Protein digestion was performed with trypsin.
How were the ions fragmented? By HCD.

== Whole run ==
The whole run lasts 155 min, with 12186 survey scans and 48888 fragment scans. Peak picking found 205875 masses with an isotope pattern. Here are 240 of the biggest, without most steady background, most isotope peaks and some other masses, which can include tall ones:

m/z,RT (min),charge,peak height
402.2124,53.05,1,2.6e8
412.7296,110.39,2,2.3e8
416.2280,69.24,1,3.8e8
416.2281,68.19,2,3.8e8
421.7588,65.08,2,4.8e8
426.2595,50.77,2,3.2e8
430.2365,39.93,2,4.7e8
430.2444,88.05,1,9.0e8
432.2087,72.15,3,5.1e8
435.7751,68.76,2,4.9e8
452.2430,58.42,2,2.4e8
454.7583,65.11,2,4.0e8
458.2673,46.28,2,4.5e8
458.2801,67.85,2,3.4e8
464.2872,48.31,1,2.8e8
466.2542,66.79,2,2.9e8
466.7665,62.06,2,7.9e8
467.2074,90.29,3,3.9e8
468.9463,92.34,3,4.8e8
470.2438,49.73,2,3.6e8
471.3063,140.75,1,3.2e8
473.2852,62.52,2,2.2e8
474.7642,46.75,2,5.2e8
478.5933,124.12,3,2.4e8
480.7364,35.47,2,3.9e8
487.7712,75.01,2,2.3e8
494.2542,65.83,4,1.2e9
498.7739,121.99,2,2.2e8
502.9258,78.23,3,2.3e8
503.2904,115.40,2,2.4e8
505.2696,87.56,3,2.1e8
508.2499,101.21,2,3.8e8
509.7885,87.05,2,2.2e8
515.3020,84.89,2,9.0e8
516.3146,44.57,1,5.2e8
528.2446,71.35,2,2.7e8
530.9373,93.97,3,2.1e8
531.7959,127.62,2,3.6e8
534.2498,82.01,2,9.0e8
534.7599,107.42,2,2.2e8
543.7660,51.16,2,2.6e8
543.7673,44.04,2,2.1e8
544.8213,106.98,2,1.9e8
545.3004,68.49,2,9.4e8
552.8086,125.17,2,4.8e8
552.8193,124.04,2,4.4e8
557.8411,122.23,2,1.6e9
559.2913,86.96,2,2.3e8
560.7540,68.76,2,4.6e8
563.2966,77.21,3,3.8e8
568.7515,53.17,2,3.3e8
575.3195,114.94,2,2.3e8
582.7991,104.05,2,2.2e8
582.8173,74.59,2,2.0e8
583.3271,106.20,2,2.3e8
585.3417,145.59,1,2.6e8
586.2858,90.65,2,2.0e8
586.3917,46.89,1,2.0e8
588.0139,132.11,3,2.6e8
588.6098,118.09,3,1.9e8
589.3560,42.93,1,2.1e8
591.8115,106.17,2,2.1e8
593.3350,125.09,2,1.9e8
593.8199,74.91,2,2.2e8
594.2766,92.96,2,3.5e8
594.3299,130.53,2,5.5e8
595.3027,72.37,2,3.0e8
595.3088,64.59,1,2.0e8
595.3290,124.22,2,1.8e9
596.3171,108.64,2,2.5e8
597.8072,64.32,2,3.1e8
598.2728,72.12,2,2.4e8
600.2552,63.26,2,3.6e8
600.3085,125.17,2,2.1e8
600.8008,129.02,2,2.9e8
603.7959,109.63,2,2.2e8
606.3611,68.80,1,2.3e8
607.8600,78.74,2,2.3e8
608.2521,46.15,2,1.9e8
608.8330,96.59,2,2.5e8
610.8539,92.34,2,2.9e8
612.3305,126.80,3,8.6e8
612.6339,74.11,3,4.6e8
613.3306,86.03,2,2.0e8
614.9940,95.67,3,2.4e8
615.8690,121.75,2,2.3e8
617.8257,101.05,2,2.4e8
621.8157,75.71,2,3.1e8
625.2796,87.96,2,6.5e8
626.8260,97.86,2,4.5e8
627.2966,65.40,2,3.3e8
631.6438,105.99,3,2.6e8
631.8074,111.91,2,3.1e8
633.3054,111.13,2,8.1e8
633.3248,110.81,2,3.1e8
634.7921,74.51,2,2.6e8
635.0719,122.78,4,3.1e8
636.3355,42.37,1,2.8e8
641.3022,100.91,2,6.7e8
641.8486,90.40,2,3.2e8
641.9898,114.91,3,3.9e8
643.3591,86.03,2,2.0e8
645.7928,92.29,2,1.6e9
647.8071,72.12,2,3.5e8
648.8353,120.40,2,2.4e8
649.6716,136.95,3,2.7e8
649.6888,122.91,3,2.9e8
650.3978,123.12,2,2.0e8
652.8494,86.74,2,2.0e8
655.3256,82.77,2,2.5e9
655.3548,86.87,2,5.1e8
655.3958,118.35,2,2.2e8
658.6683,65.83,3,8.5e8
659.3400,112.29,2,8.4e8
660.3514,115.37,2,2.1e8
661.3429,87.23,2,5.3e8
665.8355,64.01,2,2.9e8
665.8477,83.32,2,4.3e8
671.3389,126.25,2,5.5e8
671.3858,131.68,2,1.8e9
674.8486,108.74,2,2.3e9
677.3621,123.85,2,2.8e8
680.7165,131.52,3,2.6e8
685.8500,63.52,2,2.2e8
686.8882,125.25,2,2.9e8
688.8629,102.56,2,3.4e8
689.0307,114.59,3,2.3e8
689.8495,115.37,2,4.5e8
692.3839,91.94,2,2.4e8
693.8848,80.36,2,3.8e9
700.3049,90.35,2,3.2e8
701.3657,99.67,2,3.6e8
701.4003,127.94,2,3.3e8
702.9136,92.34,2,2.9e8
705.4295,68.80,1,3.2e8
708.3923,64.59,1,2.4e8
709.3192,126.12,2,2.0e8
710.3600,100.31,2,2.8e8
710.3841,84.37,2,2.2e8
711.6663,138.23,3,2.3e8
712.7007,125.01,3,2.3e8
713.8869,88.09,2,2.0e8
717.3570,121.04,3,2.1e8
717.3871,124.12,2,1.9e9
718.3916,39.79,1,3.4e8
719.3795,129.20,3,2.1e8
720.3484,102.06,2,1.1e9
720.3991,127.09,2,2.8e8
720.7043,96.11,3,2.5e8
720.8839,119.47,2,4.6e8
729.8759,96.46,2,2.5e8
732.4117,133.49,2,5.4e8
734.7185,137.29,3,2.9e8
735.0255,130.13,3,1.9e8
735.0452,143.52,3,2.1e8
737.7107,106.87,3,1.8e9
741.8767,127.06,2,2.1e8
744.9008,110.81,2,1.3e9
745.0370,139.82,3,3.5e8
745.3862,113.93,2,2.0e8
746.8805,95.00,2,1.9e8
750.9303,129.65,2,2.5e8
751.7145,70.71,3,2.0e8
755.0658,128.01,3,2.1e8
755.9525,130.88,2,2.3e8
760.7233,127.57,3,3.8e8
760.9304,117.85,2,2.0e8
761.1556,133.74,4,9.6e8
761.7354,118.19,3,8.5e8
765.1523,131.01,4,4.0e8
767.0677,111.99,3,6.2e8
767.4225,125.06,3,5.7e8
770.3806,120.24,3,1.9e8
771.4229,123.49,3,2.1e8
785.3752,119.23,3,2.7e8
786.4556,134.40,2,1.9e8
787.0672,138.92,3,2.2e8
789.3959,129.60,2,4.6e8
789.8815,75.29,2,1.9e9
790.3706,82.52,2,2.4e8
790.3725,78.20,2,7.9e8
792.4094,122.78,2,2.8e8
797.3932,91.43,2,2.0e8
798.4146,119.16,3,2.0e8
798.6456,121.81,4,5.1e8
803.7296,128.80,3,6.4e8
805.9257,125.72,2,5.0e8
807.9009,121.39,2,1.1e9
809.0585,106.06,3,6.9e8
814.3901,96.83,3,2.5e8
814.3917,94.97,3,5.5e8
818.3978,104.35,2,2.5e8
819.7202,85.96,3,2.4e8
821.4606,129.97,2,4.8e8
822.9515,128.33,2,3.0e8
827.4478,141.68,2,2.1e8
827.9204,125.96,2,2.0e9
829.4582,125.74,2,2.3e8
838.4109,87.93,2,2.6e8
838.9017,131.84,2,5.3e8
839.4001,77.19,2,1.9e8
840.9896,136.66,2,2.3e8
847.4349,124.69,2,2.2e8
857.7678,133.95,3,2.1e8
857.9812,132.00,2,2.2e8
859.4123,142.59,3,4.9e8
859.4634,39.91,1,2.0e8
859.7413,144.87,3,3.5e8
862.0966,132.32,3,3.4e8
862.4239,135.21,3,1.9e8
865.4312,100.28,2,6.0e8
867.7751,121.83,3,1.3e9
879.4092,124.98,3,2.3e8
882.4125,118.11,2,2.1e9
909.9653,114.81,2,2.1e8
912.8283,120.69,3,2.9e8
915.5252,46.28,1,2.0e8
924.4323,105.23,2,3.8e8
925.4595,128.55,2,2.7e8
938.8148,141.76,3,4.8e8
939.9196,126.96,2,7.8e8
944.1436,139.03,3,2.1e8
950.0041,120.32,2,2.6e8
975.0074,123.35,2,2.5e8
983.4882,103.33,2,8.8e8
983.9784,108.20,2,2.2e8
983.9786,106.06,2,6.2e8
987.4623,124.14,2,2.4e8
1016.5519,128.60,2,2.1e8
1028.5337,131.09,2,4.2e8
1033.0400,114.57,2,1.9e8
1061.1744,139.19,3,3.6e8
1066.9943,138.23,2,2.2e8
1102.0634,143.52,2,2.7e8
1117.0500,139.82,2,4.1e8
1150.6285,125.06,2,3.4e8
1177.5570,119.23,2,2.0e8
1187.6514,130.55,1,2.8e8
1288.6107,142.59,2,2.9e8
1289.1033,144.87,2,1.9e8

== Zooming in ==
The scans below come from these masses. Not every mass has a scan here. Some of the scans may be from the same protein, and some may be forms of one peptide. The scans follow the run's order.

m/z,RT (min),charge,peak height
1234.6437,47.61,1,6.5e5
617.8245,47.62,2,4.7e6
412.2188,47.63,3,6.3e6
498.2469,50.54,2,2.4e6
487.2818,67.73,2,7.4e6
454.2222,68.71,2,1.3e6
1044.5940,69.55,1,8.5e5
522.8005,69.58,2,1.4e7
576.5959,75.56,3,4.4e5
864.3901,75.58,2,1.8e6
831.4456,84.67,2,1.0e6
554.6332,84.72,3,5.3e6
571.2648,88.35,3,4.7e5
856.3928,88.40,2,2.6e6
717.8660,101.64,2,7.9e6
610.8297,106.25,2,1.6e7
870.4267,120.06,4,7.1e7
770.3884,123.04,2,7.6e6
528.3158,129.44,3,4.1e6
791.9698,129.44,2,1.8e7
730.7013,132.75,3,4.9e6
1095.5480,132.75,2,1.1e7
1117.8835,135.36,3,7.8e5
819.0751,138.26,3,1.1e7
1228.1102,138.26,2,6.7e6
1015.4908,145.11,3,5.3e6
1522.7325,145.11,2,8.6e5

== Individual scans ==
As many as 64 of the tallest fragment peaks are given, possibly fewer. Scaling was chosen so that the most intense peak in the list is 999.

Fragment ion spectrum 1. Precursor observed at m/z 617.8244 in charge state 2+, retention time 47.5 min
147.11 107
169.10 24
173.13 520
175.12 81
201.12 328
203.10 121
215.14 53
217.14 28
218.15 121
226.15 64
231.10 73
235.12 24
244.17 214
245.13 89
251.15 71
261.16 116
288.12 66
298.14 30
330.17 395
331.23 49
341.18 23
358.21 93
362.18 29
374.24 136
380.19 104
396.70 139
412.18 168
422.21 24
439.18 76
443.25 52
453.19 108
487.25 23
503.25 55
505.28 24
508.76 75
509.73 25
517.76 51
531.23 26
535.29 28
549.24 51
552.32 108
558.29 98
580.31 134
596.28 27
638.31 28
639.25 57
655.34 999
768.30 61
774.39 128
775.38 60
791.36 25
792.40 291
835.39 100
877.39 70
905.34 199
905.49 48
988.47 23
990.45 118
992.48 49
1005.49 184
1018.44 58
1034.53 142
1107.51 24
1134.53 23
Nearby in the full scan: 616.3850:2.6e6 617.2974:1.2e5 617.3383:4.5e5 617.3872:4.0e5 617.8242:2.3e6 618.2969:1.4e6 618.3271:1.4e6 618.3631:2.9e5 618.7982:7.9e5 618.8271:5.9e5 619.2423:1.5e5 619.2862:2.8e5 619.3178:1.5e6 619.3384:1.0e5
What each peak is: [(147.11, "y1"), (244.17, "y2"), (358.21, "y3"), (487.25, "y4"), (558.29, "y5"), (655.34, "y6"), (792.40, "y7"), (396.70, "y7^2+"), (905.49, "y8"), (1034.53, "y9"), (517.76, "y9^2+"), (201.12, "b2"), (330.17, "b3"), (443.25, "b4"), (580.31, "b5"), (226.15, "y2-H2O"), (341.18, "y3-NH3"), (638.31, "y6-NH3"), (774.39, "y7-H2O"), (775.38, "y7-NH3"), (508.76, "y9-H2O^2+"), (173.13, "a2"), (552.32, "a5"), (169.10, "int(PA)"), (235.12, "int(HP)"), (251.15, "int(IH)"), (298.14, "int(PAE)"), (362.18, "int(EIH-H2O)"), (380.19, "int(EIH)"), (412.18, "int(PAEN)")]
First choice: SIEIHPAENPK
Certainty: secure, 99%
Source protein: L-glutamate gamma-semialdehyde dehydrogenase (putA, Q6MNK1)

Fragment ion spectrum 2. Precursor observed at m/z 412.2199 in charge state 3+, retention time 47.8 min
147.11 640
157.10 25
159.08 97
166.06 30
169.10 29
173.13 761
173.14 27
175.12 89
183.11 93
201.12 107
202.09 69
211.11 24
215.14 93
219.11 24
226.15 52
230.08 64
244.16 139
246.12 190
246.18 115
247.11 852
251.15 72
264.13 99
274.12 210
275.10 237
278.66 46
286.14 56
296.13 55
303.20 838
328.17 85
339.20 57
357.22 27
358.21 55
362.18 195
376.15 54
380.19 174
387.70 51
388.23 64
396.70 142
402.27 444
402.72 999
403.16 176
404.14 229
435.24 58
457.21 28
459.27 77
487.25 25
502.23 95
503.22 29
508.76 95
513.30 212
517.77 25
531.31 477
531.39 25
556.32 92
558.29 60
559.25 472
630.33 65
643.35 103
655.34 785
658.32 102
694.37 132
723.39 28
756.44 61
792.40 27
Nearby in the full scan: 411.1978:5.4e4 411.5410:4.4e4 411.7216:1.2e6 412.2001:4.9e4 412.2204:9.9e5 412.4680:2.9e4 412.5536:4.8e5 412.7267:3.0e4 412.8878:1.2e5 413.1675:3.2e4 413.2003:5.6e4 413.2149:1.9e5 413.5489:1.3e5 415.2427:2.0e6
The same neutral mass as scan 1, at another charge and at about the same time. The peaks in common include that scan's y2, y3, y4, y5, y6, y7, y7^2+ and y9^2+.
What each peak is: [(147.11, "y1"), (244.16, "y2"), (358.21, "y3"), (487.25, "y4"), (558.29, "y5"), (655.34, "y6"), (328.17, "y6^2+"), (792.40, "y7"), (396.70, "y7^2+"), (517.77, "y9^2+"), (201.12, "b2"), (226.15, "y2-H2O"), (387.70, "y7-H2O^2+"), (508.76, "y9-H2O^2+"), (183.11, "b2-H2O"), (173.13, "a2"), (362.18, "int(EIH-H2O)"), (380.19, "int(EIH)")]
First choice: SIEIHPAENPK
Certainty: secure, 99%
Source protein: L-glutamate gamma-semialdehyde dehydrogenase (putA, Q6MNK1)
Further peaks fit a co-eluting peptide: DASAHLSPAVNR, charge 3, m/z 413.21; its peaks: y1 175.12, y3 388.23, y4 459.27, y5 556.32, y6 643.35, y7 756.44

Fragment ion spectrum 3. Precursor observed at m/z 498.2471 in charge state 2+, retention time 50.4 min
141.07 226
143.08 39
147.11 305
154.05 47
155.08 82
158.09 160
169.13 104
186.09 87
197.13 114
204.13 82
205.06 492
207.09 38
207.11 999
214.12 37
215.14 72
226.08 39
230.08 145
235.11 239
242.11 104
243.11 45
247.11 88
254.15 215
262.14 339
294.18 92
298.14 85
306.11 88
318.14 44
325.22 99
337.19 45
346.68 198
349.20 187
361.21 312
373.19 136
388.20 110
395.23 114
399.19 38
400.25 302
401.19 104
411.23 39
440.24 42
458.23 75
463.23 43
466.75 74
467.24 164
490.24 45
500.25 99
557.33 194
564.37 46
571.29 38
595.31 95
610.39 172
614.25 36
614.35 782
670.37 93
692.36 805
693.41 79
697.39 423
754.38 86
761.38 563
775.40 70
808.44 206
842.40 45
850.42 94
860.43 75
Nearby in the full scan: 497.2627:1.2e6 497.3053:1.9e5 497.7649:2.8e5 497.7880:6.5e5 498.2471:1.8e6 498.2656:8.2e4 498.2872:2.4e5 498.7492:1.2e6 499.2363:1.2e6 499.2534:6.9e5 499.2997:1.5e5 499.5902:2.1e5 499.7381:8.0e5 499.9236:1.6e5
What each peak is: [(147.11, "y1"), (262.14, "y2"), (361.21, "y3"), (557.33, "y5"), (614.35, "y6"), (761.38, "y7"), (235.11, "b2"), (697.39, "y7-CH4SO"), (318.14, "b3-CH4SO"), (571.29, "b6-CH4SO"), (207.11, "a2"), (254.15, "int(GPV)"), (401.19, "int(M[+15.9949]GPV)"), (411.23, "int(PVVD)")]
First choice: AYM[+15.9949]GPVVDK
Certainty: secure, 99%
Source protein: L-glutamate gamma-semialdehyde dehydrogenase (putA, Q6MNK1)

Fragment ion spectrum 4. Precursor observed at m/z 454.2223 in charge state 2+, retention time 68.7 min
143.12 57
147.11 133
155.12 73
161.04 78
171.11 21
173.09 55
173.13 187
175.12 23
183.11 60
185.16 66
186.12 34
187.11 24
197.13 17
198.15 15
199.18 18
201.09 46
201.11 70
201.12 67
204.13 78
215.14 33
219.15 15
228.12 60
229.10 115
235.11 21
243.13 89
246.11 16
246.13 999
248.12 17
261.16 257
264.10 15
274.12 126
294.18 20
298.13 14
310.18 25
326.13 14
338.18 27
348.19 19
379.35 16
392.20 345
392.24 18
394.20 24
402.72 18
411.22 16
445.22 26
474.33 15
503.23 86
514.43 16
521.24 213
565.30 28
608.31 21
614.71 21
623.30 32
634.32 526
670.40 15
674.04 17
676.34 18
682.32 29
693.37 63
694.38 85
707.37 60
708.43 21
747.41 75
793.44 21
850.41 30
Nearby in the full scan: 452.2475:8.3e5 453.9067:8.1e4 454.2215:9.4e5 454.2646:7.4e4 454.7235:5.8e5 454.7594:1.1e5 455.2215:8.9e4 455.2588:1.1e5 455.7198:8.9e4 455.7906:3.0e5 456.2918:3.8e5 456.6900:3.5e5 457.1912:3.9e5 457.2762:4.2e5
What each peak is: [(147.11, "y1"), (204.13, "y2"), (261.16, "y3"), (392.20, "y4"), (521.24, "y5"), (634.32, "y6"), (747.41, "y7"), (274.12, "b2"), (186.12, "y2-H2O"), (187.11, "y2-NH3"), (503.23, "y5-H2O"), (246.13, "a2"), (445.22, "p-H2O^2+"), (215.14, "int(IE-CO)"), (243.13, "int(IE)")]
First choice: C[+57.0215]IIEMGGK
Certainty: secure, 99%
Source protein: L-glutamate gamma-semialdehyde dehydrogenase (putA, Q6MNK1)

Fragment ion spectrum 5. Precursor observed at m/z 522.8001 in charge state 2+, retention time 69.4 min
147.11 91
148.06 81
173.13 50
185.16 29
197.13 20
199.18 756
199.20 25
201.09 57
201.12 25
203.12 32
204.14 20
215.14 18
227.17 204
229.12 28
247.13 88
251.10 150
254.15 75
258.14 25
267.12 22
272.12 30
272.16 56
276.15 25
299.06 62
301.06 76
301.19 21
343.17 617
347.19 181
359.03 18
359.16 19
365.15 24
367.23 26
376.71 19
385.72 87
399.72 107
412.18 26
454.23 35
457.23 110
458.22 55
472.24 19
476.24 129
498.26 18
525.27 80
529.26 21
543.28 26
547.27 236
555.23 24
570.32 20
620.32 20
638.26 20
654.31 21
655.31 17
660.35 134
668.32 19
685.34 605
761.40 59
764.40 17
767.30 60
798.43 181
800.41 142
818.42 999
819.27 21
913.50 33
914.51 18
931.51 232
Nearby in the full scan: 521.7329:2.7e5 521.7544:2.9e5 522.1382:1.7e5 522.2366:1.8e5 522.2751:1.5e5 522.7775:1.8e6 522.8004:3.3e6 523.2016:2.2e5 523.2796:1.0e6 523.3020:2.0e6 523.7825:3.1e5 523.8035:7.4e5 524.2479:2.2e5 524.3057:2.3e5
What each peak is: [(147.11, "y1"), (276.15, "y2"), (347.19, "y3"), (476.24, "y4"), (547.27, "y5"), (660.35, "y6"), (761.40, "y7"), (818.42, "y8"), (931.51, "y9"), (227.17, "b2"), (258.14, "y2-H2O"), (458.22, "y4-H2O"), (529.26, "y5-H2O"), (800.41, "y8-H2O"), (913.50, "y9-H2O"), (367.23, "b4-H2O"), (199.18, "a2"), (197.13, "int(TI-H2O)"), (201.09, "int(AE)"), (215.14, "int(TI)"), (254.15, "int(LGT-H2O)"), (272.12, "int(AEA)"), (272.16, "int(LGT)")]
First choice: ILGTIAEAEK
Certainty: secure, 99%
Source protein: L-glutamate gamma-semialdehyde dehydrogenase (putA, Q6MNK1)

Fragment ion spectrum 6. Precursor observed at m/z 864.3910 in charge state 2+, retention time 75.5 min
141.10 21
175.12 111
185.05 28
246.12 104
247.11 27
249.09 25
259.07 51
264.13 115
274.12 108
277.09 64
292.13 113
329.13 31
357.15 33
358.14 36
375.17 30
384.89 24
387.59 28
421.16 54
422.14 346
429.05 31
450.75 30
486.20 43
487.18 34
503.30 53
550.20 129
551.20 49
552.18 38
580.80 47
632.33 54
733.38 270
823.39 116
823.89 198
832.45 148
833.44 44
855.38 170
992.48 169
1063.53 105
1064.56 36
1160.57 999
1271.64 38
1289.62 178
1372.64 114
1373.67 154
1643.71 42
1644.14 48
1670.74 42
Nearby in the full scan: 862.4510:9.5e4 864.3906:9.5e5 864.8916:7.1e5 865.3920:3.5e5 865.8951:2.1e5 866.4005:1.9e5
What each peak is: [(175.12, "y1"), (503.30, "y4"), (632.33, "y5"), (733.38, "y6"), (832.45, "y7"), (992.48, "y8"), (1063.53, "y9"), (1160.57, "y10"), (580.80, "y10^2+"), (1289.62, "y11"), (292.13, "b2"), (274.12, "b2-H2O"), (375.17, "b3-CH4SO"), (421.16, "b3-H2O"), (422.14, "b3-NH3"), (550.20, "b4-H2O"), (264.13, "a2"), (855.38, "p-H2O^2+"), (249.09, "int(M[+15.9949]E-CO)"), (259.07, "int(M[+15.9949]E-H2O)"), (277.09, "int(M[+15.9949]E)"), (329.13, "int(PAC[+57.0215])")]
First choice: QYM[+15.9949]EPAC[+57.0215]VTENTLR
Certainty: secure, 99%
Source protein: L-glutamate gamma-semialdehyde dehydrogenase (putA, Q6MNK1)

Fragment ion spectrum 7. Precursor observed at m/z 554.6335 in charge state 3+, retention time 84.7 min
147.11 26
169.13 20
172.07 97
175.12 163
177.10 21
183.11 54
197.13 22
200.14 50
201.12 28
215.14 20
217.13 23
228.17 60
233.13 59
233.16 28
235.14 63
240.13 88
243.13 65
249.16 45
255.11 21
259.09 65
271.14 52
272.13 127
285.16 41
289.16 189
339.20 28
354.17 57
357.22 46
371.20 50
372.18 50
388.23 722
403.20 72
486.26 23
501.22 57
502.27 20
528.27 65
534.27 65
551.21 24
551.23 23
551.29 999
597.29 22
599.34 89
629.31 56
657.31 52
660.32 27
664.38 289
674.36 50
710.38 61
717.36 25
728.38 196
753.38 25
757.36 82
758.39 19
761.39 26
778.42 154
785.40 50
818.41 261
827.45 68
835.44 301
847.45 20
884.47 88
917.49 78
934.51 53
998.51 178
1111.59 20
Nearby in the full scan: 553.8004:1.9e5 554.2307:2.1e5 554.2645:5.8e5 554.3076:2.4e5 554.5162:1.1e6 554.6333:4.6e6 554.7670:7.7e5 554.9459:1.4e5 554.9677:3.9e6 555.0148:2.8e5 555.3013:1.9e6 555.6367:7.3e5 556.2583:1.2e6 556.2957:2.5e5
What each peak is: [(175.12, "y1"), (289.16, "y2"), (388.23, "y3"), (551.29, "y4"), (664.38, "y5"), (778.42, "y6"), (835.44, "y7"), (934.51, "y8"), (228.17, "b2"), (357.22, "b3"), (486.26, "b4"), (599.34, "b5"), (728.38, "b6"), (827.45, "b7"), (884.47, "b8"), (998.51, "b9"), (1111.59, "b10"), (272.13, "y2-NH3"), (371.20, "y3-NH3"), (534.27, "y4-NH3"), (761.39, "y6-NH3"), (818.41, "y7-NH3"), (917.49, "y8-NH3"), (339.20, "b3-H2O"), (710.38, "b6-H2O"), (172.07, "int(GN)"), (215.14, "int(EL-CO)"), (243.13, "int(EL)"), (259.09, "int(EE)"), (271.14, "int(VGN)"), (285.16, "int(GNL)"), (372.18, "int(EEL)"), (501.22, "int(EELE)")]
First choice: VKEELEVGNLYVNR
Certainty: secure, 99%
Source protein: L-glutamate gamma-semialdehyde dehydrogenase (putA, Q6MNK1)

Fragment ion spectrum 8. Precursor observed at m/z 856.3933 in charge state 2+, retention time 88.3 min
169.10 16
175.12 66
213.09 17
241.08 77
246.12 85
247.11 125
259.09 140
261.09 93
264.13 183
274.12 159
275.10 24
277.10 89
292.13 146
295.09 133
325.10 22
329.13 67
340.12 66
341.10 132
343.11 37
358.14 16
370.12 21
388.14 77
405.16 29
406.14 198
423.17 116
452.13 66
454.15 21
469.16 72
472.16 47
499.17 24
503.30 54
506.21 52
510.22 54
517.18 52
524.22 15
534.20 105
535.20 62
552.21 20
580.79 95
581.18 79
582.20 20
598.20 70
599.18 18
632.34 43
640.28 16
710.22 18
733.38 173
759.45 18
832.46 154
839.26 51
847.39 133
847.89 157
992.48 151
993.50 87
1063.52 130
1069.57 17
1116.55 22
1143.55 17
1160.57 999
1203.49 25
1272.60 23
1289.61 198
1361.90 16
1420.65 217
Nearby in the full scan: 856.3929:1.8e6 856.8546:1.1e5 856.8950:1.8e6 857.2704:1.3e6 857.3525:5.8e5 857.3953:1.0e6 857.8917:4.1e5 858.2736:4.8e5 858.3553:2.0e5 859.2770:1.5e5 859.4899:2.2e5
Relative to scan 6, the neutral mass is about 16.00 Da lighter. The peaks in common include scan 6's y5, y6, y7, y8, y9, y10, y10^2+ and y11.
What each peak is: [(175.12, "y1"), (503.30, "y4"), (632.34, "y5"), (733.38, "y6"), (832.46, "y7"), (992.48, "y8"), (1063.52, "y9"), (1160.57, "y10"), (580.79, "y10^2+"), (1289.61, "y11"), (1420.65, "y12"), (292.13, "b2"), (423.17, "b3"), (552.21, "b4"), (1143.55, "y10-NH3"), (1272.60, "y11-NH3"), (274.12, "b2-H2O"), (275.10, "b2-NH3"), (405.16, "b3-H2O"), (406.14, "b3-NH3"), (534.20, "b4-H2O"), (264.13, "a2"), (847.39, "p-H2O^2+"), (169.10, "int(PA)"), (261.09, "int(ME)"), (329.13, "int(PAC[+57.0215])"), (358.14, "int(MEP)"), (847.89, "p-H2O^2+ iso1")]
First choice: QYMEPAC[+57.0215]VTENTLR
Certainty: secure, 99%
Source protein: L-glutamate gamma-semialdehyde dehydrogenase (putA, Q6MNK1)

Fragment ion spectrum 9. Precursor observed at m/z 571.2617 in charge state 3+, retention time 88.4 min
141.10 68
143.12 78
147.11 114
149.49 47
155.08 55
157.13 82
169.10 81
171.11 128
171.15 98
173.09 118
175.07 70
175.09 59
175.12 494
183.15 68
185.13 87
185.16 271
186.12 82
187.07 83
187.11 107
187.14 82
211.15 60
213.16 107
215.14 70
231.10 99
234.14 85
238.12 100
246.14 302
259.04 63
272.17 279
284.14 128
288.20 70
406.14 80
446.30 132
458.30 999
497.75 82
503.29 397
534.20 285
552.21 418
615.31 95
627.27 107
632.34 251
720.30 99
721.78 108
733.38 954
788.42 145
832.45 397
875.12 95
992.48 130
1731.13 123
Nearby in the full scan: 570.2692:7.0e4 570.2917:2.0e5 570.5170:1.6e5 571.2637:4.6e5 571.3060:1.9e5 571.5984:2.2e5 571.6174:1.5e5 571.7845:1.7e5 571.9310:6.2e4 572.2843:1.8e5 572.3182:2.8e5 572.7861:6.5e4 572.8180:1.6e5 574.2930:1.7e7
Same neutral mass as scan 8, at another charge and at about the same time. Recurring here: that scan's b4, y1, y4, y5, y6, y7 and y8.
What each peak is: [(175.12, "y1"), (288.20, "y2"), (503.29, "y4"), (632.34, "y5"), (733.38, "y6"), (832.45, "y7"), (992.48, "y8"), (552.21, "b4"), (720.30, "b6"), (186.12, "y3-H2O^2+"), (615.31, "y5-NH3"), (406.14, "b3-NH3"), (534.20, "b4-H2O"), (141.10, "int(PA-CO)"), (169.10, "int(PA)"), (187.14, "int(TL-CO)"), (215.14, "int(TL)"), (231.10, "int(TE)")]
First choice: QYMEPAC[+57.0215]VTENTLR
Certainty: secure, 99%
Source protein: L-glutamate gamma-semialdehyde dehydrogenase (putA, Q6MNK1)

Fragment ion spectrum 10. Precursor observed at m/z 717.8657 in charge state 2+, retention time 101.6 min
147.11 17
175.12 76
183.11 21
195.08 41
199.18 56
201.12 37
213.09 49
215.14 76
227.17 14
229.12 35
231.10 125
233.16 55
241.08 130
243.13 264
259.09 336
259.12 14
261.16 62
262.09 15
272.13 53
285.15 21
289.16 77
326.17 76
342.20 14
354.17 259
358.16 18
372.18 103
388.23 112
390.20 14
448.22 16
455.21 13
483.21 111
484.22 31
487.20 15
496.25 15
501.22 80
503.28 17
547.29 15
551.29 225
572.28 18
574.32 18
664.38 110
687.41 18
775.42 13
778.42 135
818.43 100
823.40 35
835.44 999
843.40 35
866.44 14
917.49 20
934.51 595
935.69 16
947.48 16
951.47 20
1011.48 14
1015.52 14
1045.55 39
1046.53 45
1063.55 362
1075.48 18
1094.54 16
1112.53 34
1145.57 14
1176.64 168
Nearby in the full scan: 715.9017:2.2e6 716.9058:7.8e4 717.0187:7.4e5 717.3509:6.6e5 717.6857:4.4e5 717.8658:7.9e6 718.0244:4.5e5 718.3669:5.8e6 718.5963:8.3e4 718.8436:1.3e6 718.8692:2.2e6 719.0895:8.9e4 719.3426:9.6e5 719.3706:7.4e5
Against scan 7, this peptide measures about 227.16 Da lighter. The peaks in common include scan 7's y1, y2, y3, y4, y5, y6, y7 and y8. Shifted by that mass: that scan's b4 to 259.09 (b2 here), b5 to 372.18 (b3 here), b6 to 501.22 (b4 here).
What each peak is: [(175.12, "y1"), (289.16, "y2"), (388.23, "y3"), (551.29, "y4"), (664.38, "y5"), (778.42, "y6"), (835.44, "y7"), (934.51, "y8"), (1063.55, "y9"), (1176.64, "y10"), (259.09, "b2"), (372.18, "b3"), (501.22, "b4"), (272.13, "y2-NH3"), (917.49, "y8-NH3"), (1045.55, "y9-H2O"), (1046.53, "y9-NH3"), (241.08, "b2-H2O"), (354.17, "b3-H2O"), (483.21, "b4-H2O"), (231.10, "a2"), (201.12, "int(EV-CO)"), (215.14, "int(EL-CO)"), (229.12, "int(EV)"), (243.13, "int(EL)"), (285.15, "int(GNL)"), (342.20, "int(LEV)"), (448.22, "int(GNLY)")]
First choice: EELEVGNLYVNR
Certainty: secure, 99%
Source protein: L-glutamate gamma-semialdehyde dehydrogenase (putA, Q6MNK1)

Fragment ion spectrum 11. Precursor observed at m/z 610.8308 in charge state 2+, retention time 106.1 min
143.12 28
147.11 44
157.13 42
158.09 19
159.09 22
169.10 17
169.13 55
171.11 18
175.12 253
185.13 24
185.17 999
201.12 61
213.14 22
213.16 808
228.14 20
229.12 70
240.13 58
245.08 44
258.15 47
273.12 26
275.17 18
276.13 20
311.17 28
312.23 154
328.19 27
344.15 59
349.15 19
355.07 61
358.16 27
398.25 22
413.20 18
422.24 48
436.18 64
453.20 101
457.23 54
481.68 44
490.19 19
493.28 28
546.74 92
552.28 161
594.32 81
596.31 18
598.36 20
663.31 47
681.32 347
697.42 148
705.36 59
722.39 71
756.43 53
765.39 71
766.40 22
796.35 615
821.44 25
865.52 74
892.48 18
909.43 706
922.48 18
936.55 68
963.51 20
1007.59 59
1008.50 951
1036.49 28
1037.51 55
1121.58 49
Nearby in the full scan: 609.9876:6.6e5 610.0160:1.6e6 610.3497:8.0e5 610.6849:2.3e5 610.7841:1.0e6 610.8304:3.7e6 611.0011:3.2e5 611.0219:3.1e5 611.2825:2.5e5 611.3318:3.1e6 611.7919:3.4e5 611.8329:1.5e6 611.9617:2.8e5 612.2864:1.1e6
What each peak is: [(175.12, "y1"), (552.28, "y4"), (681.32, "y5"), (796.35, "y6"), (909.43, "y7"), (1008.50, "y8"), (1121.58, "y9"), (213.16, "b2"), (312.23, "b3"), (158.09, "y1-NH3"), (273.12, "y2-NH3"), (436.18, "y3-NH3"), (663.31, "y5-H2O"), (185.17, "a2"), (201.12, "int(LD-CO)"), (229.12, "int(LD)"), (245.08, "int(DE)"), (328.19, "int(VLD)"), (344.15, "int(DEV)"), (358.16, "int(LDE)"), (457.23, "int(VLDE)")]
First choice: VIVLDEVYDR
Certainty: secure, 99%
Source protein: L-glutamate gamma-semialdehyde dehydrogenase (putA, Q6MNK1)

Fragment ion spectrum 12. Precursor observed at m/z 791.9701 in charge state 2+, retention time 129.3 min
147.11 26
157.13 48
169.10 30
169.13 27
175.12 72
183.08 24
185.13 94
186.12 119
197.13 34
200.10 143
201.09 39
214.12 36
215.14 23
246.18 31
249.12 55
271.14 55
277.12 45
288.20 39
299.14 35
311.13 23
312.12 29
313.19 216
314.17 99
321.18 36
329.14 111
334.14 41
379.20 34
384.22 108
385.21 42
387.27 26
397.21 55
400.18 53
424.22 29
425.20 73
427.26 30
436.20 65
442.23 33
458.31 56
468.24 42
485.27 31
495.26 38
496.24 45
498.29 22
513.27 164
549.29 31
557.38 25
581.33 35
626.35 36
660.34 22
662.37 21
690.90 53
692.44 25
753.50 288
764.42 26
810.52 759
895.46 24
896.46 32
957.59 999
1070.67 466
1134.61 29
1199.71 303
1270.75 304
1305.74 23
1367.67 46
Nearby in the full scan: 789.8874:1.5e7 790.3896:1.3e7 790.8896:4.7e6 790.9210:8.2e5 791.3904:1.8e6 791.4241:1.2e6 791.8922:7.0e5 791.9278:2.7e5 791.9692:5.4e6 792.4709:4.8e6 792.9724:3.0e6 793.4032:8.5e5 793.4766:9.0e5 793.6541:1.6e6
What each peak is: [(175.12, "y1"), (288.20, "y2"), (387.27, "y3"), (458.31, "y4"), (557.38, "y5"), (753.50, "y7"), (810.52, "y8"), (957.59, "y9"), (1070.67, "y10"), (1199.71, "y11"), (1270.75, "y12"), (185.13, "b2"), (313.19, "b3"), (384.22, "b4"), (513.27, "b5"), (626.35, "b6"), (690.90, "y13-H2O^2+"), (495.26, "b5-H2O"), (496.24, "b5-NH3"), (157.13, "a2"), (485.27, "a5"), (169.13, "int(PV-CO)"), (183.08, "int(AE-H2O)"), (197.13, "int(PV)"), (200.10, "int(AQ)"), (201.09, "int(AE)"), (271.14, "int(AQA)"), (311.13, "int(QAE-H2O)"), (329.14, "int(QAE)"), (400.18, "int(AQAE)"), (442.23, "int(QAEI)")]
First choice: LAQAEIFGPVVAVIR
Certainty: secure, 99%
Source protein: L-glutamate gamma-semialdehyde dehydrogenase (putA, Q6MNK1)

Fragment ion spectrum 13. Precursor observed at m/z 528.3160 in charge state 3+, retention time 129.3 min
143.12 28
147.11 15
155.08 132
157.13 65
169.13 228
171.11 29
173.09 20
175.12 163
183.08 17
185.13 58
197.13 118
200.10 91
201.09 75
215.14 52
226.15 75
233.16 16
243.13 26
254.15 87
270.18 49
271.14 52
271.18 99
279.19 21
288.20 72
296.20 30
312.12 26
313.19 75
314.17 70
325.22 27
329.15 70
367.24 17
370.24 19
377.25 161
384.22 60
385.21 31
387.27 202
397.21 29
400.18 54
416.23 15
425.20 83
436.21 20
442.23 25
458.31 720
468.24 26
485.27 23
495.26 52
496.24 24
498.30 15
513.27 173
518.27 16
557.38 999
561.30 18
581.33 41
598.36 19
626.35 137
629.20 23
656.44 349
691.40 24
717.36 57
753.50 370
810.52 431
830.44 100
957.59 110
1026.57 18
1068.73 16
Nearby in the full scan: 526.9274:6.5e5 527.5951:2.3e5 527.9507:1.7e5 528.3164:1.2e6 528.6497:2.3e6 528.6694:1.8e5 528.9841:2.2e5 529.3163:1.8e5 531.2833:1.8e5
Same neutral mass as scan 12, in a different charge state and at about the same time. Shared peaks include that scan's y1, y2, y3, y4, y5, y7, y8 and y9.
What each peak is: [(175.12, "y1"), (288.20, "y2"), (387.27, "y3"), (458.31, "y4"), (557.38, "y5"), (279.19, "y5^2+"), (656.44, "y6"), (753.50, "y7"), (377.25, "y7^2+"), (810.52, "y8"), (957.59, "y9"), (185.13, "b2"), (313.19, "b3"), (384.22, "b4"), (513.27, "b5"), (626.35, "b6"), (830.44, "b8"), (271.18, "y2-NH3"), (370.24, "y3-NH3"), (495.26, "b5-H2O"), (496.24, "b5-NH3"), (157.13, "a2"), (485.27, "a5"), (598.36, "a6"), (143.12, "int(VA-CO)"), (155.08, "int(GP)"), (169.13, "int(PV-CO)"), (171.11, "int(VA)"), (173.09, "int(AE-CO)"), (183.08, "int(AE-H2O)"), (197.13, "int(PV)"), (200.10, "int(AQ)"), (201.09, "int(AE)"), (215.14, "int(EI-CO)"), (243.13, "int(EI)"), (254.15, "int(GPV)"), (270.18, "int(VVA)"), (271.14, "int(AQA)"), (296.20, "int(PVV)"), (314.17, "int(AEI)"), (329.15, "int(QAE)"), (367.24, "int(PVVA)"), (400.18, "int(AQAE)"), (442.23, "int(QAEI)")]
First choice: LAQAEIFGPVVAVIR
Certainty: secure, 99%
Source protein: L-glutamate gamma-semialdehyde dehydrogenase (putA, Q6MNK1)

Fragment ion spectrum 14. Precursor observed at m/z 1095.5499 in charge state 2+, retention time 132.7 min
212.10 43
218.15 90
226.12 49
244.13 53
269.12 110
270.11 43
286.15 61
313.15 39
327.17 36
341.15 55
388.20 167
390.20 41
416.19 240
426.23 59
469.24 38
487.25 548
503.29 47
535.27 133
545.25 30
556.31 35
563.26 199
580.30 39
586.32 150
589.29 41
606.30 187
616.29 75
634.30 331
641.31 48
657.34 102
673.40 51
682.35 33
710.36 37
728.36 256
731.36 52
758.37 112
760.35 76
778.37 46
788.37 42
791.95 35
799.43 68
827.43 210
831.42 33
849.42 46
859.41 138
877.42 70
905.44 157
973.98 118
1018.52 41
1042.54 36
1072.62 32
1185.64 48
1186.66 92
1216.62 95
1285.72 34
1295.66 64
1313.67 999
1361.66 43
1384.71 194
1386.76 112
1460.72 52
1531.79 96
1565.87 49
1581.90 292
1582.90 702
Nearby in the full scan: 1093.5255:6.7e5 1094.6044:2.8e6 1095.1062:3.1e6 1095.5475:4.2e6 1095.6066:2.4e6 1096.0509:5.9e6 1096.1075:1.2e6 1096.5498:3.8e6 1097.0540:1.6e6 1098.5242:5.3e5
What each peak is: [(218.15, "y2"), (390.20, "y4"), (487.25, "y5"), (586.32, "y6"), (758.37, "y8"), (905.44, "y9"), (1018.52, "y10"), (1216.62, "y12"), (1313.67, "y13"), (657.34, "y13^2+"), (1384.71, "y14"), (1531.79, "y15"), (973.98, "y20^2+"), (244.13, "b3"), (877.42, "b10"), (469.24, "y5-H2O"), (1295.66, "y13-H2O"), (831.42, "y16-NH3^2+"), (226.12, "b3-H2O"), (641.31, "b8-H2O"), (788.37, "b9-H2O"), (859.41, "b10-H2O"), (849.42, "a10"), (212.10, "int(PGG)"), (269.12, "int(PGGG)"), (270.11, "int(PGD)"), (341.15, "int(PGDA)"), (416.19, "int(PGGGF)"), (556.31, "int(PPTIF)"), (563.26, "int(PGGGFF)")]
First choice: GSVPGGGFFAPPTIFGDVPGDAK
Certainty: secure, 99%
Source protein: L-glutamate gamma-semialdehyde dehydrogenase (putA, Q6MNK1)

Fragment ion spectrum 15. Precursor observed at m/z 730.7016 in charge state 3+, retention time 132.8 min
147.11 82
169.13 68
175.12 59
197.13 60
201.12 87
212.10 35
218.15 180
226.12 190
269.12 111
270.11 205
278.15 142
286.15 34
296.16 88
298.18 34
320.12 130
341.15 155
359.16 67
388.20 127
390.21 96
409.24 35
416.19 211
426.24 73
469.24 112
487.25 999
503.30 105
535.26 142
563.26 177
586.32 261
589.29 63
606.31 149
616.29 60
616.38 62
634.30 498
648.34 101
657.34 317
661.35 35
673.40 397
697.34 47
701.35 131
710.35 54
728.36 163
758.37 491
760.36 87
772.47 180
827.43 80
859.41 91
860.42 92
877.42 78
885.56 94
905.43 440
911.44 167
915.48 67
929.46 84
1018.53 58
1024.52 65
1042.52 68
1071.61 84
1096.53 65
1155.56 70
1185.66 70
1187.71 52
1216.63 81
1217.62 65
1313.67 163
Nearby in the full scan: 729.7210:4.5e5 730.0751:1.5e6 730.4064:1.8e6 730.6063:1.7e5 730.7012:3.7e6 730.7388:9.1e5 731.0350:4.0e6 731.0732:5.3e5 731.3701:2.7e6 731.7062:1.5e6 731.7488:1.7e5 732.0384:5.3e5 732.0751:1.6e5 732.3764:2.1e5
The same neutral mass as scan 14, at another charge and at about the same time. Recurring here: that scan's y5, y6, y8, y9, y10, y12, y13 and y13^2+.
What each peak is: [(147.11, "y1"), (218.15, "y2"), (487.25, "y5"), (586.32, "y6"), (701.35, "y7"), (758.37, "y8"), (905.43, "y9"), (1018.53, "y10"), (1216.63, "y12"), (1313.67, "y13"), (657.34, "y13^2+"), (877.42, "b10"), (201.12, "y2-NH3"), (469.24, "y5-H2O"), (648.34, "y13-H2O^2+"), (226.12, "b3-H2O"), (859.41, "b10-H2O"), (169.13, "int(VP-CO)"), (197.13, "int(VP)"), (212.10, "int(PGG)"), (269.12, "int(PGGG)"), (270.11, "int(PGD)"), (278.15, "int(PPT-H2O)"), (296.16, "int(PPT)"), (320.12, "int(FGD)"), (341.15, "int(PGDA)"), (409.24, "int(PPTI)"), (416.19, "int(PGGGF)"), (563.26, "int(PGGGFF)"), (860.42, "b10-H2O iso1")]
First choice: GSVPGGGFFAPPTIFGDVPGDAK
Certainty: probable, 90%
Source protein: L-glutamate gamma-semialdehyde dehydrogenase (putA, Q6MNK1)
Further peaks fit a co-eluting peptide: YSISGVPVTVNGELVGILTNR, charge 3, m/z 730.07; its peaks: y1 175.12, y3 390.21, y4 503.30, y5 616.38, y6 673.40, y7 772.47, y8 885.56, y10 1071.61, y11 1185.66

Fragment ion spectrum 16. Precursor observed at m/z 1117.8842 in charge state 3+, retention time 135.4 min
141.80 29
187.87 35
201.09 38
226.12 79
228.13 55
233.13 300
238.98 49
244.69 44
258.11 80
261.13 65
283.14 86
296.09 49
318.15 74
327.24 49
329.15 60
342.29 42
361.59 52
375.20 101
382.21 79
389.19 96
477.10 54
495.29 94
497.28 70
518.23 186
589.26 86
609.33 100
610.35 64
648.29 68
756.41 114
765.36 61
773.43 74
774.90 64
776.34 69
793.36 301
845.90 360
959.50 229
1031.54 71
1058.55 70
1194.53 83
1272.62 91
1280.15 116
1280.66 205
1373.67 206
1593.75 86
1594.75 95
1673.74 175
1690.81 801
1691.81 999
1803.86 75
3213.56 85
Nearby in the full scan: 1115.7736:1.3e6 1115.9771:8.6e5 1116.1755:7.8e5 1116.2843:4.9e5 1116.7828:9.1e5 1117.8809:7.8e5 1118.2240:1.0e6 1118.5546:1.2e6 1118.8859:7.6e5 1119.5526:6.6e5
What each peak is: [(497.28, "y4"), (773.43, "y6"), (959.50, "y8"), (1373.67, "y12"), (1593.75, "y14"), (1690.81, "y15"), (845.90, "y15^2+"), (1280.15, "y23^2+"), (261.13, "b2"), (389.19, "b3"), (518.23, "b4"), (589.26, "b5"), (793.36, "b7"), (756.41, "y6-NH3"), (776.34, "b7-NH3"), (1594.75, "b29-NH3^2+"), (233.13, "a2"), (765.36, "a7"), (201.09, "int(EA)"), (226.12, "int(PQ)"), (228.13, "int(IN)"), (258.11, "int(QE)"), (283.14, "int(PQG)"), (318.15, "int(PGY)"), (329.15, "int(QEA)"), (375.20, "int(INF)"), (382.21, "int(PQGV)"), (495.29, "int(PQGVI)"), (609.33, "int(PQGVIN)"), (1280.66, "y23^2+ iso1"), (1691.81, "y15 iso1")]
First choice: M[+15.9949]IQEAGFPQGVINFLPGYGEEVGEYIVNHK
Certainty: probable, 90%
Source protein: L-glutamate gamma-semialdehyde dehydrogenase (putA, Q6MNK1)

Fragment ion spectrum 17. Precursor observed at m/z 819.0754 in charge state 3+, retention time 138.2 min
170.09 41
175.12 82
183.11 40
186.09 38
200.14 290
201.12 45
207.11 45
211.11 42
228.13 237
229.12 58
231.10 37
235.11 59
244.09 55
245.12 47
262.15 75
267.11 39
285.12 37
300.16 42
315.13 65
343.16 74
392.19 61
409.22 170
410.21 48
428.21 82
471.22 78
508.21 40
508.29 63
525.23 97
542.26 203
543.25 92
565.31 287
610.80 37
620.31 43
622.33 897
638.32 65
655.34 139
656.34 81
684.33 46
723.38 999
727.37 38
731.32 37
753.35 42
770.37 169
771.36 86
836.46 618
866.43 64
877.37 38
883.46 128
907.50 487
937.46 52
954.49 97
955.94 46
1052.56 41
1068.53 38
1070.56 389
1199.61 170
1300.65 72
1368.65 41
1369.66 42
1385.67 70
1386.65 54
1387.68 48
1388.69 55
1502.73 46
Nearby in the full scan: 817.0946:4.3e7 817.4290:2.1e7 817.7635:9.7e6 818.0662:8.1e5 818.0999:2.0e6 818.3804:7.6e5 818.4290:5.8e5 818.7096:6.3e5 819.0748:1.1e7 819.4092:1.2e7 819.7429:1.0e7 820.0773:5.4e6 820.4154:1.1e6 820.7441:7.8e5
What each peak is: [(175.12, "y1"), (262.15, "y2"), (409.22, "y3"), (508.29, "y4"), (565.31, "y5"), (622.33, "y6"), (723.38, "y7"), (836.46, "y8"), (907.50, "y9"), (1070.56, "y10"), (1199.61, "y11"), (1300.65, "y12"), (1387.68, "y13"), (228.13, "b2"), (343.16, "b3"), (471.22, "b4"), (542.26, "b5"), (655.34, "b6"), (770.37, "b7"), (883.46, "b8"), (954.49, "b9"), (1068.53, "b10"), (245.12, "y2-NH3"), (392.19, "y3-NH3"), (1052.56, "y10-H2O"), (211.11, "b2-NH3"), (525.23, "b5-NH3"), (638.32, "b6-NH3"), (866.43, "b8-NH3"), (937.46, "b9-NH3"), (200.14, "a2"), (186.09, "int(AN)"), (201.12, "int(LD-CO)"), (207.11, "int(YA-CO)"), (229.12, "int(LD)"), (231.10, "int(TE)"), (235.11, "int(YA)"), (244.09, "int(DQ)"), (300.16, "int(ALD)"), (315.13, "int(DQA)"), (428.21, "int(LDQA)"), (1388.69, "y13 iso1")]
First choice: NLDQALDIANSTEYALTGGVFSR
Certainty: secure, 99%
Source protein: L-glutamate gamma-semialdehyde dehydrogenase (putA, Q6MNK1)

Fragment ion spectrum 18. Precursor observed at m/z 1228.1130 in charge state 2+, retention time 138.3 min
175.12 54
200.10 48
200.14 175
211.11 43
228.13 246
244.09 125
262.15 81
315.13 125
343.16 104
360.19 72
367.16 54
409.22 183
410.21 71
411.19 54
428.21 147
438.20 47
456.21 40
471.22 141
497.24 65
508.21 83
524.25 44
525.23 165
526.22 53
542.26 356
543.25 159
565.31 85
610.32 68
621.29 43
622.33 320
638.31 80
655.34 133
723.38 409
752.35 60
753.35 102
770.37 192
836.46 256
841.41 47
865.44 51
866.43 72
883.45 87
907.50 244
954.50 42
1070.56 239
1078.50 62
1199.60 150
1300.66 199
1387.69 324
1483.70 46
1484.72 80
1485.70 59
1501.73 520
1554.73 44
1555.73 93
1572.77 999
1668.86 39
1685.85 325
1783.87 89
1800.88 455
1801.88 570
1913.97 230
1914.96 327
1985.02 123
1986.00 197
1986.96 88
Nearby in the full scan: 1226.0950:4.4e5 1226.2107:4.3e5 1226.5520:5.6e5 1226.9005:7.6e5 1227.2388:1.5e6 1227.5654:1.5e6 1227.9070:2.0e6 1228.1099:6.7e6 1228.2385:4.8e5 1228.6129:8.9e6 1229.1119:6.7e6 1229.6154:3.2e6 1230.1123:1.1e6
Same neutral mass as scan 17, in a different charge state and at about the same time. The peaks in common include scan 17's y6, y7, y8, y9, y10, y11, y12 and y13.
What each peak is: [(175.12, "y1"), (262.15, "y2"), (409.22, "y3"), (565.31, "y5"), (622.33, "y6"), (723.38, "y7"), (836.46, "y8"), (907.50, "y9"), (1070.56, "y10"), (1199.60, "y11"), (1300.66, "y12"), (1387.69, "y13"), (1501.73, "y14"), (1572.77, "y15"), (1685.85, "y16"), (1800.88, "y17"), (1913.97, "y18"), (228.13, "b2"), (343.16, "b3"), (471.22, "b4"), (542.26, "b5"), (655.34, "b6"), (770.37, "b7"), (883.45, "b8"), (954.50, "b9"), (1555.73, "y15-NH3"), (211.11, "b2-NH3"), (525.23, "b5-NH3"), (638.31, "b6-NH3"), (752.35, "b7-H2O"), (753.35, "b7-NH3"), (865.44, "b8-H2O"), (866.43, "b8-NH3"), (200.14, "a2"), (200.10, "int(QA)"), (244.09, "int(DQ)"), (315.13, "int(DQA)"), (428.21, "int(LDQA)"), (1801.88, "y17 iso1"), (1914.96, "y18 iso1")]
First choice: NLDQALDIANSTEYALTGGVFSR
Certainty: secure, 99%
Source protein: L-glutamate gamma-semialdehyde dehydrogenase (putA, Q6MNK1)

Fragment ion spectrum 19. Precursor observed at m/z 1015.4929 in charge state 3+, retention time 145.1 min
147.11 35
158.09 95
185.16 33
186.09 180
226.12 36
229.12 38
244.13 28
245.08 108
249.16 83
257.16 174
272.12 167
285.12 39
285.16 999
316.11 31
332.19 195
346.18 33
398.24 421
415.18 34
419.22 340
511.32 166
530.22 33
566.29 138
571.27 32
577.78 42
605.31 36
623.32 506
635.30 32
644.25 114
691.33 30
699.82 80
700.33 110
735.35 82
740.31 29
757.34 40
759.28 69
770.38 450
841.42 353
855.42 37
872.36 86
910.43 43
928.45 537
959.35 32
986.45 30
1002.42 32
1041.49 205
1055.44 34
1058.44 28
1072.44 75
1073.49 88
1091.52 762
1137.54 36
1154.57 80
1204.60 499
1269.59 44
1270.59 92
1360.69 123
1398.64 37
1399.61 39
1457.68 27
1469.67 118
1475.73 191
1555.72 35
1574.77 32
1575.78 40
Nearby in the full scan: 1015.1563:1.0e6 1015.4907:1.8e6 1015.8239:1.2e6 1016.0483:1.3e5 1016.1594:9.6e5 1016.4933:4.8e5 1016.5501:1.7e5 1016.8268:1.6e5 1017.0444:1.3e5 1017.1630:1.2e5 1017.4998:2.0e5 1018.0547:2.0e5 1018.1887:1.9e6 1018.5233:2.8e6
What each peak is: [(147.11, "y1"), (332.19, "y3"), (419.22, "y4"), (566.29, "y5"), (623.32, "y6"), (770.38, "y7"), (841.42, "y8"), (928.45, "y9"), (1091.52, "y10"), (1204.60, "y11"), (1360.69, "y13"), (1574.77, "y15"), (186.09, "b2"), (285.16, "b3"), (398.24, "b4"), (511.32, "b5"), (855.42, "b8"), (1041.49, "b10"), (1154.57, "b11"), (1269.59, "b12"), (1398.64, "b13"), (1469.67, "b14"), (1137.54, "b11-NH3"), (158.09, "a2"), (257.16, "a3"), (229.12, "int(ID)"), (245.08, "int(DE)"), (272.12, "int(VDG)"), (316.11, "int(DEA)"), (415.18, "int(DADL)"), (1270.59, "b12 iso1"), (1575.78, "y15 iso1")]
First choice: NAVIIDNDADLDEAVDGVIYSAFGFSGQK picked at isotope +1
Certainty: probable, 90%
Not ruled out: NAVIIDNDADLDEAVDGVLYSAFGFSGQK picked at isotope +1 (outside chance, 5%)
The I/L forms fit the peaks equally well.
Source protein: L-glutamate gamma-semialdehyde dehydrogenase (putA, Q6MNK1)

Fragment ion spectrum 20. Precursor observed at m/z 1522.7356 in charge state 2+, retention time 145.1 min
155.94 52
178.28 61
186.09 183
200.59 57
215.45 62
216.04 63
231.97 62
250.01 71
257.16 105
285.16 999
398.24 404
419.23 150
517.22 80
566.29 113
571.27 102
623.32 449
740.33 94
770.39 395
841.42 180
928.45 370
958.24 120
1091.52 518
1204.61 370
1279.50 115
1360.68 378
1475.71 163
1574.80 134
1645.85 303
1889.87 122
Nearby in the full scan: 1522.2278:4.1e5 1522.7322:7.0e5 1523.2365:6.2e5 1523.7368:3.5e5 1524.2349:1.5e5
What each peak is: [(419.23, "y4"), (566.29, "y5"), (623.32, "y6"), (770.39, "y7"), (841.42, "y8"), (928.45, "y9"), (1091.52, "y10"), (1204.61, "y11"), (1360.68, "y13"), (1475.71, "y14"), (1574.80, "y15"), (1645.85, "y16"), (1889.87, "y18"), (186.09, "b2"), (285.16, "b3"), (398.24, "b4"), (257.16, "a3")]
First choice: NAVIIDNDADLDEAVDGVIYSAFGFSGQK picked at isotope +1
Certainty: probable, 90%
Not ruled out: NAVIIDNDADLDEAVDGVLYSAFGFSGQK picked at isotope +1 (outside chance, 5%)
The I/L forms fit the peaks equally well.
Source protein: L-glutamate gamma-semialdehyde dehydrogenase (putA, Q6MNK1)

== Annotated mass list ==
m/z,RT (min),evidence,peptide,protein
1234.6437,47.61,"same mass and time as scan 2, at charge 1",SIEIHPAENPK,putA
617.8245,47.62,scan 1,SIEIHPAENPK,putA
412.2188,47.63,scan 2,SIEIHPAENPK,putA
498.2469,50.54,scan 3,AYM[+15.9949]GPVVDK,putA
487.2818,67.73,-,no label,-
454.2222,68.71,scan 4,C[+57.0215]IIEMGGK,putA
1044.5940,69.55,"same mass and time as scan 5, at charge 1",ILGTIAEAEK,putA
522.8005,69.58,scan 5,ILGTIAEAEK,putA
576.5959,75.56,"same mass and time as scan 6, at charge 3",QYM[+15.9949]EPAC[+57.0215]VTENTLR,putA
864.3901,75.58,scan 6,QYM[+15.9949]EPAC[+57.0215]VTENTLR,putA
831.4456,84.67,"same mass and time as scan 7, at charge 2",VKEELEVGNLYVNR,putA
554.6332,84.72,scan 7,VKEELEVGNLYVNR,putA
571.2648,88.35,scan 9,QYMEPAC[+57.0215]VTENTLR,putA
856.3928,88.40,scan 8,QYMEPAC[+57.0215]VTENTLR,putA
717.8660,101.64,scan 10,EELEVGNLYVNR,putA
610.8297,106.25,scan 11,VIVLDEVYDR,putA
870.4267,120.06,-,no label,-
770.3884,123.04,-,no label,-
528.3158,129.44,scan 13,LAQAEIFGPVVAVIR,putA
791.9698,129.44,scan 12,LAQAEIFGPVVAVIR,putA
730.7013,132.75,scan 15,GSVPGGGFFAPPTIFGDVPGDAK,putA
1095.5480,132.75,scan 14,GSVPGGGFFAPPTIFGDVPGDAK,putA
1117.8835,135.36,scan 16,M[+15.9949]IQEAGFPQGVINFLPGYGEEVGEYIVNHK,putA
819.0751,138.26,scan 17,NLDQALDIANSTEYALTGGVFSR,putA
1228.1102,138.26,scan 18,NLDQALDIANSTEYALTGGVFSR,putA
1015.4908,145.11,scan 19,NAVIIDNDADLDEAVDGVIYSAFGFSGQK picked at isotope +1,putA
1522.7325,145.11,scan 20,NAVIIDNDADLDEAVDGVIYSAFGFSGQK picked at isotope +1,putA

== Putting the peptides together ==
- Scans 1, 2, 3, 4, 5, 6, 7, 8, 9, 10, 11, 12, 13, 14, 15, 16, 17, 18, 19 and 20: 13 peptides of L-glutamate gamma-semialdehyde dehydrogenase (putA, Q6MNK1). These scans cover residues 678-707, 741-777, 784-793, 804-823, 829-838, 846-883, 886-908, 916-929 and 961-974 of its 982 residues.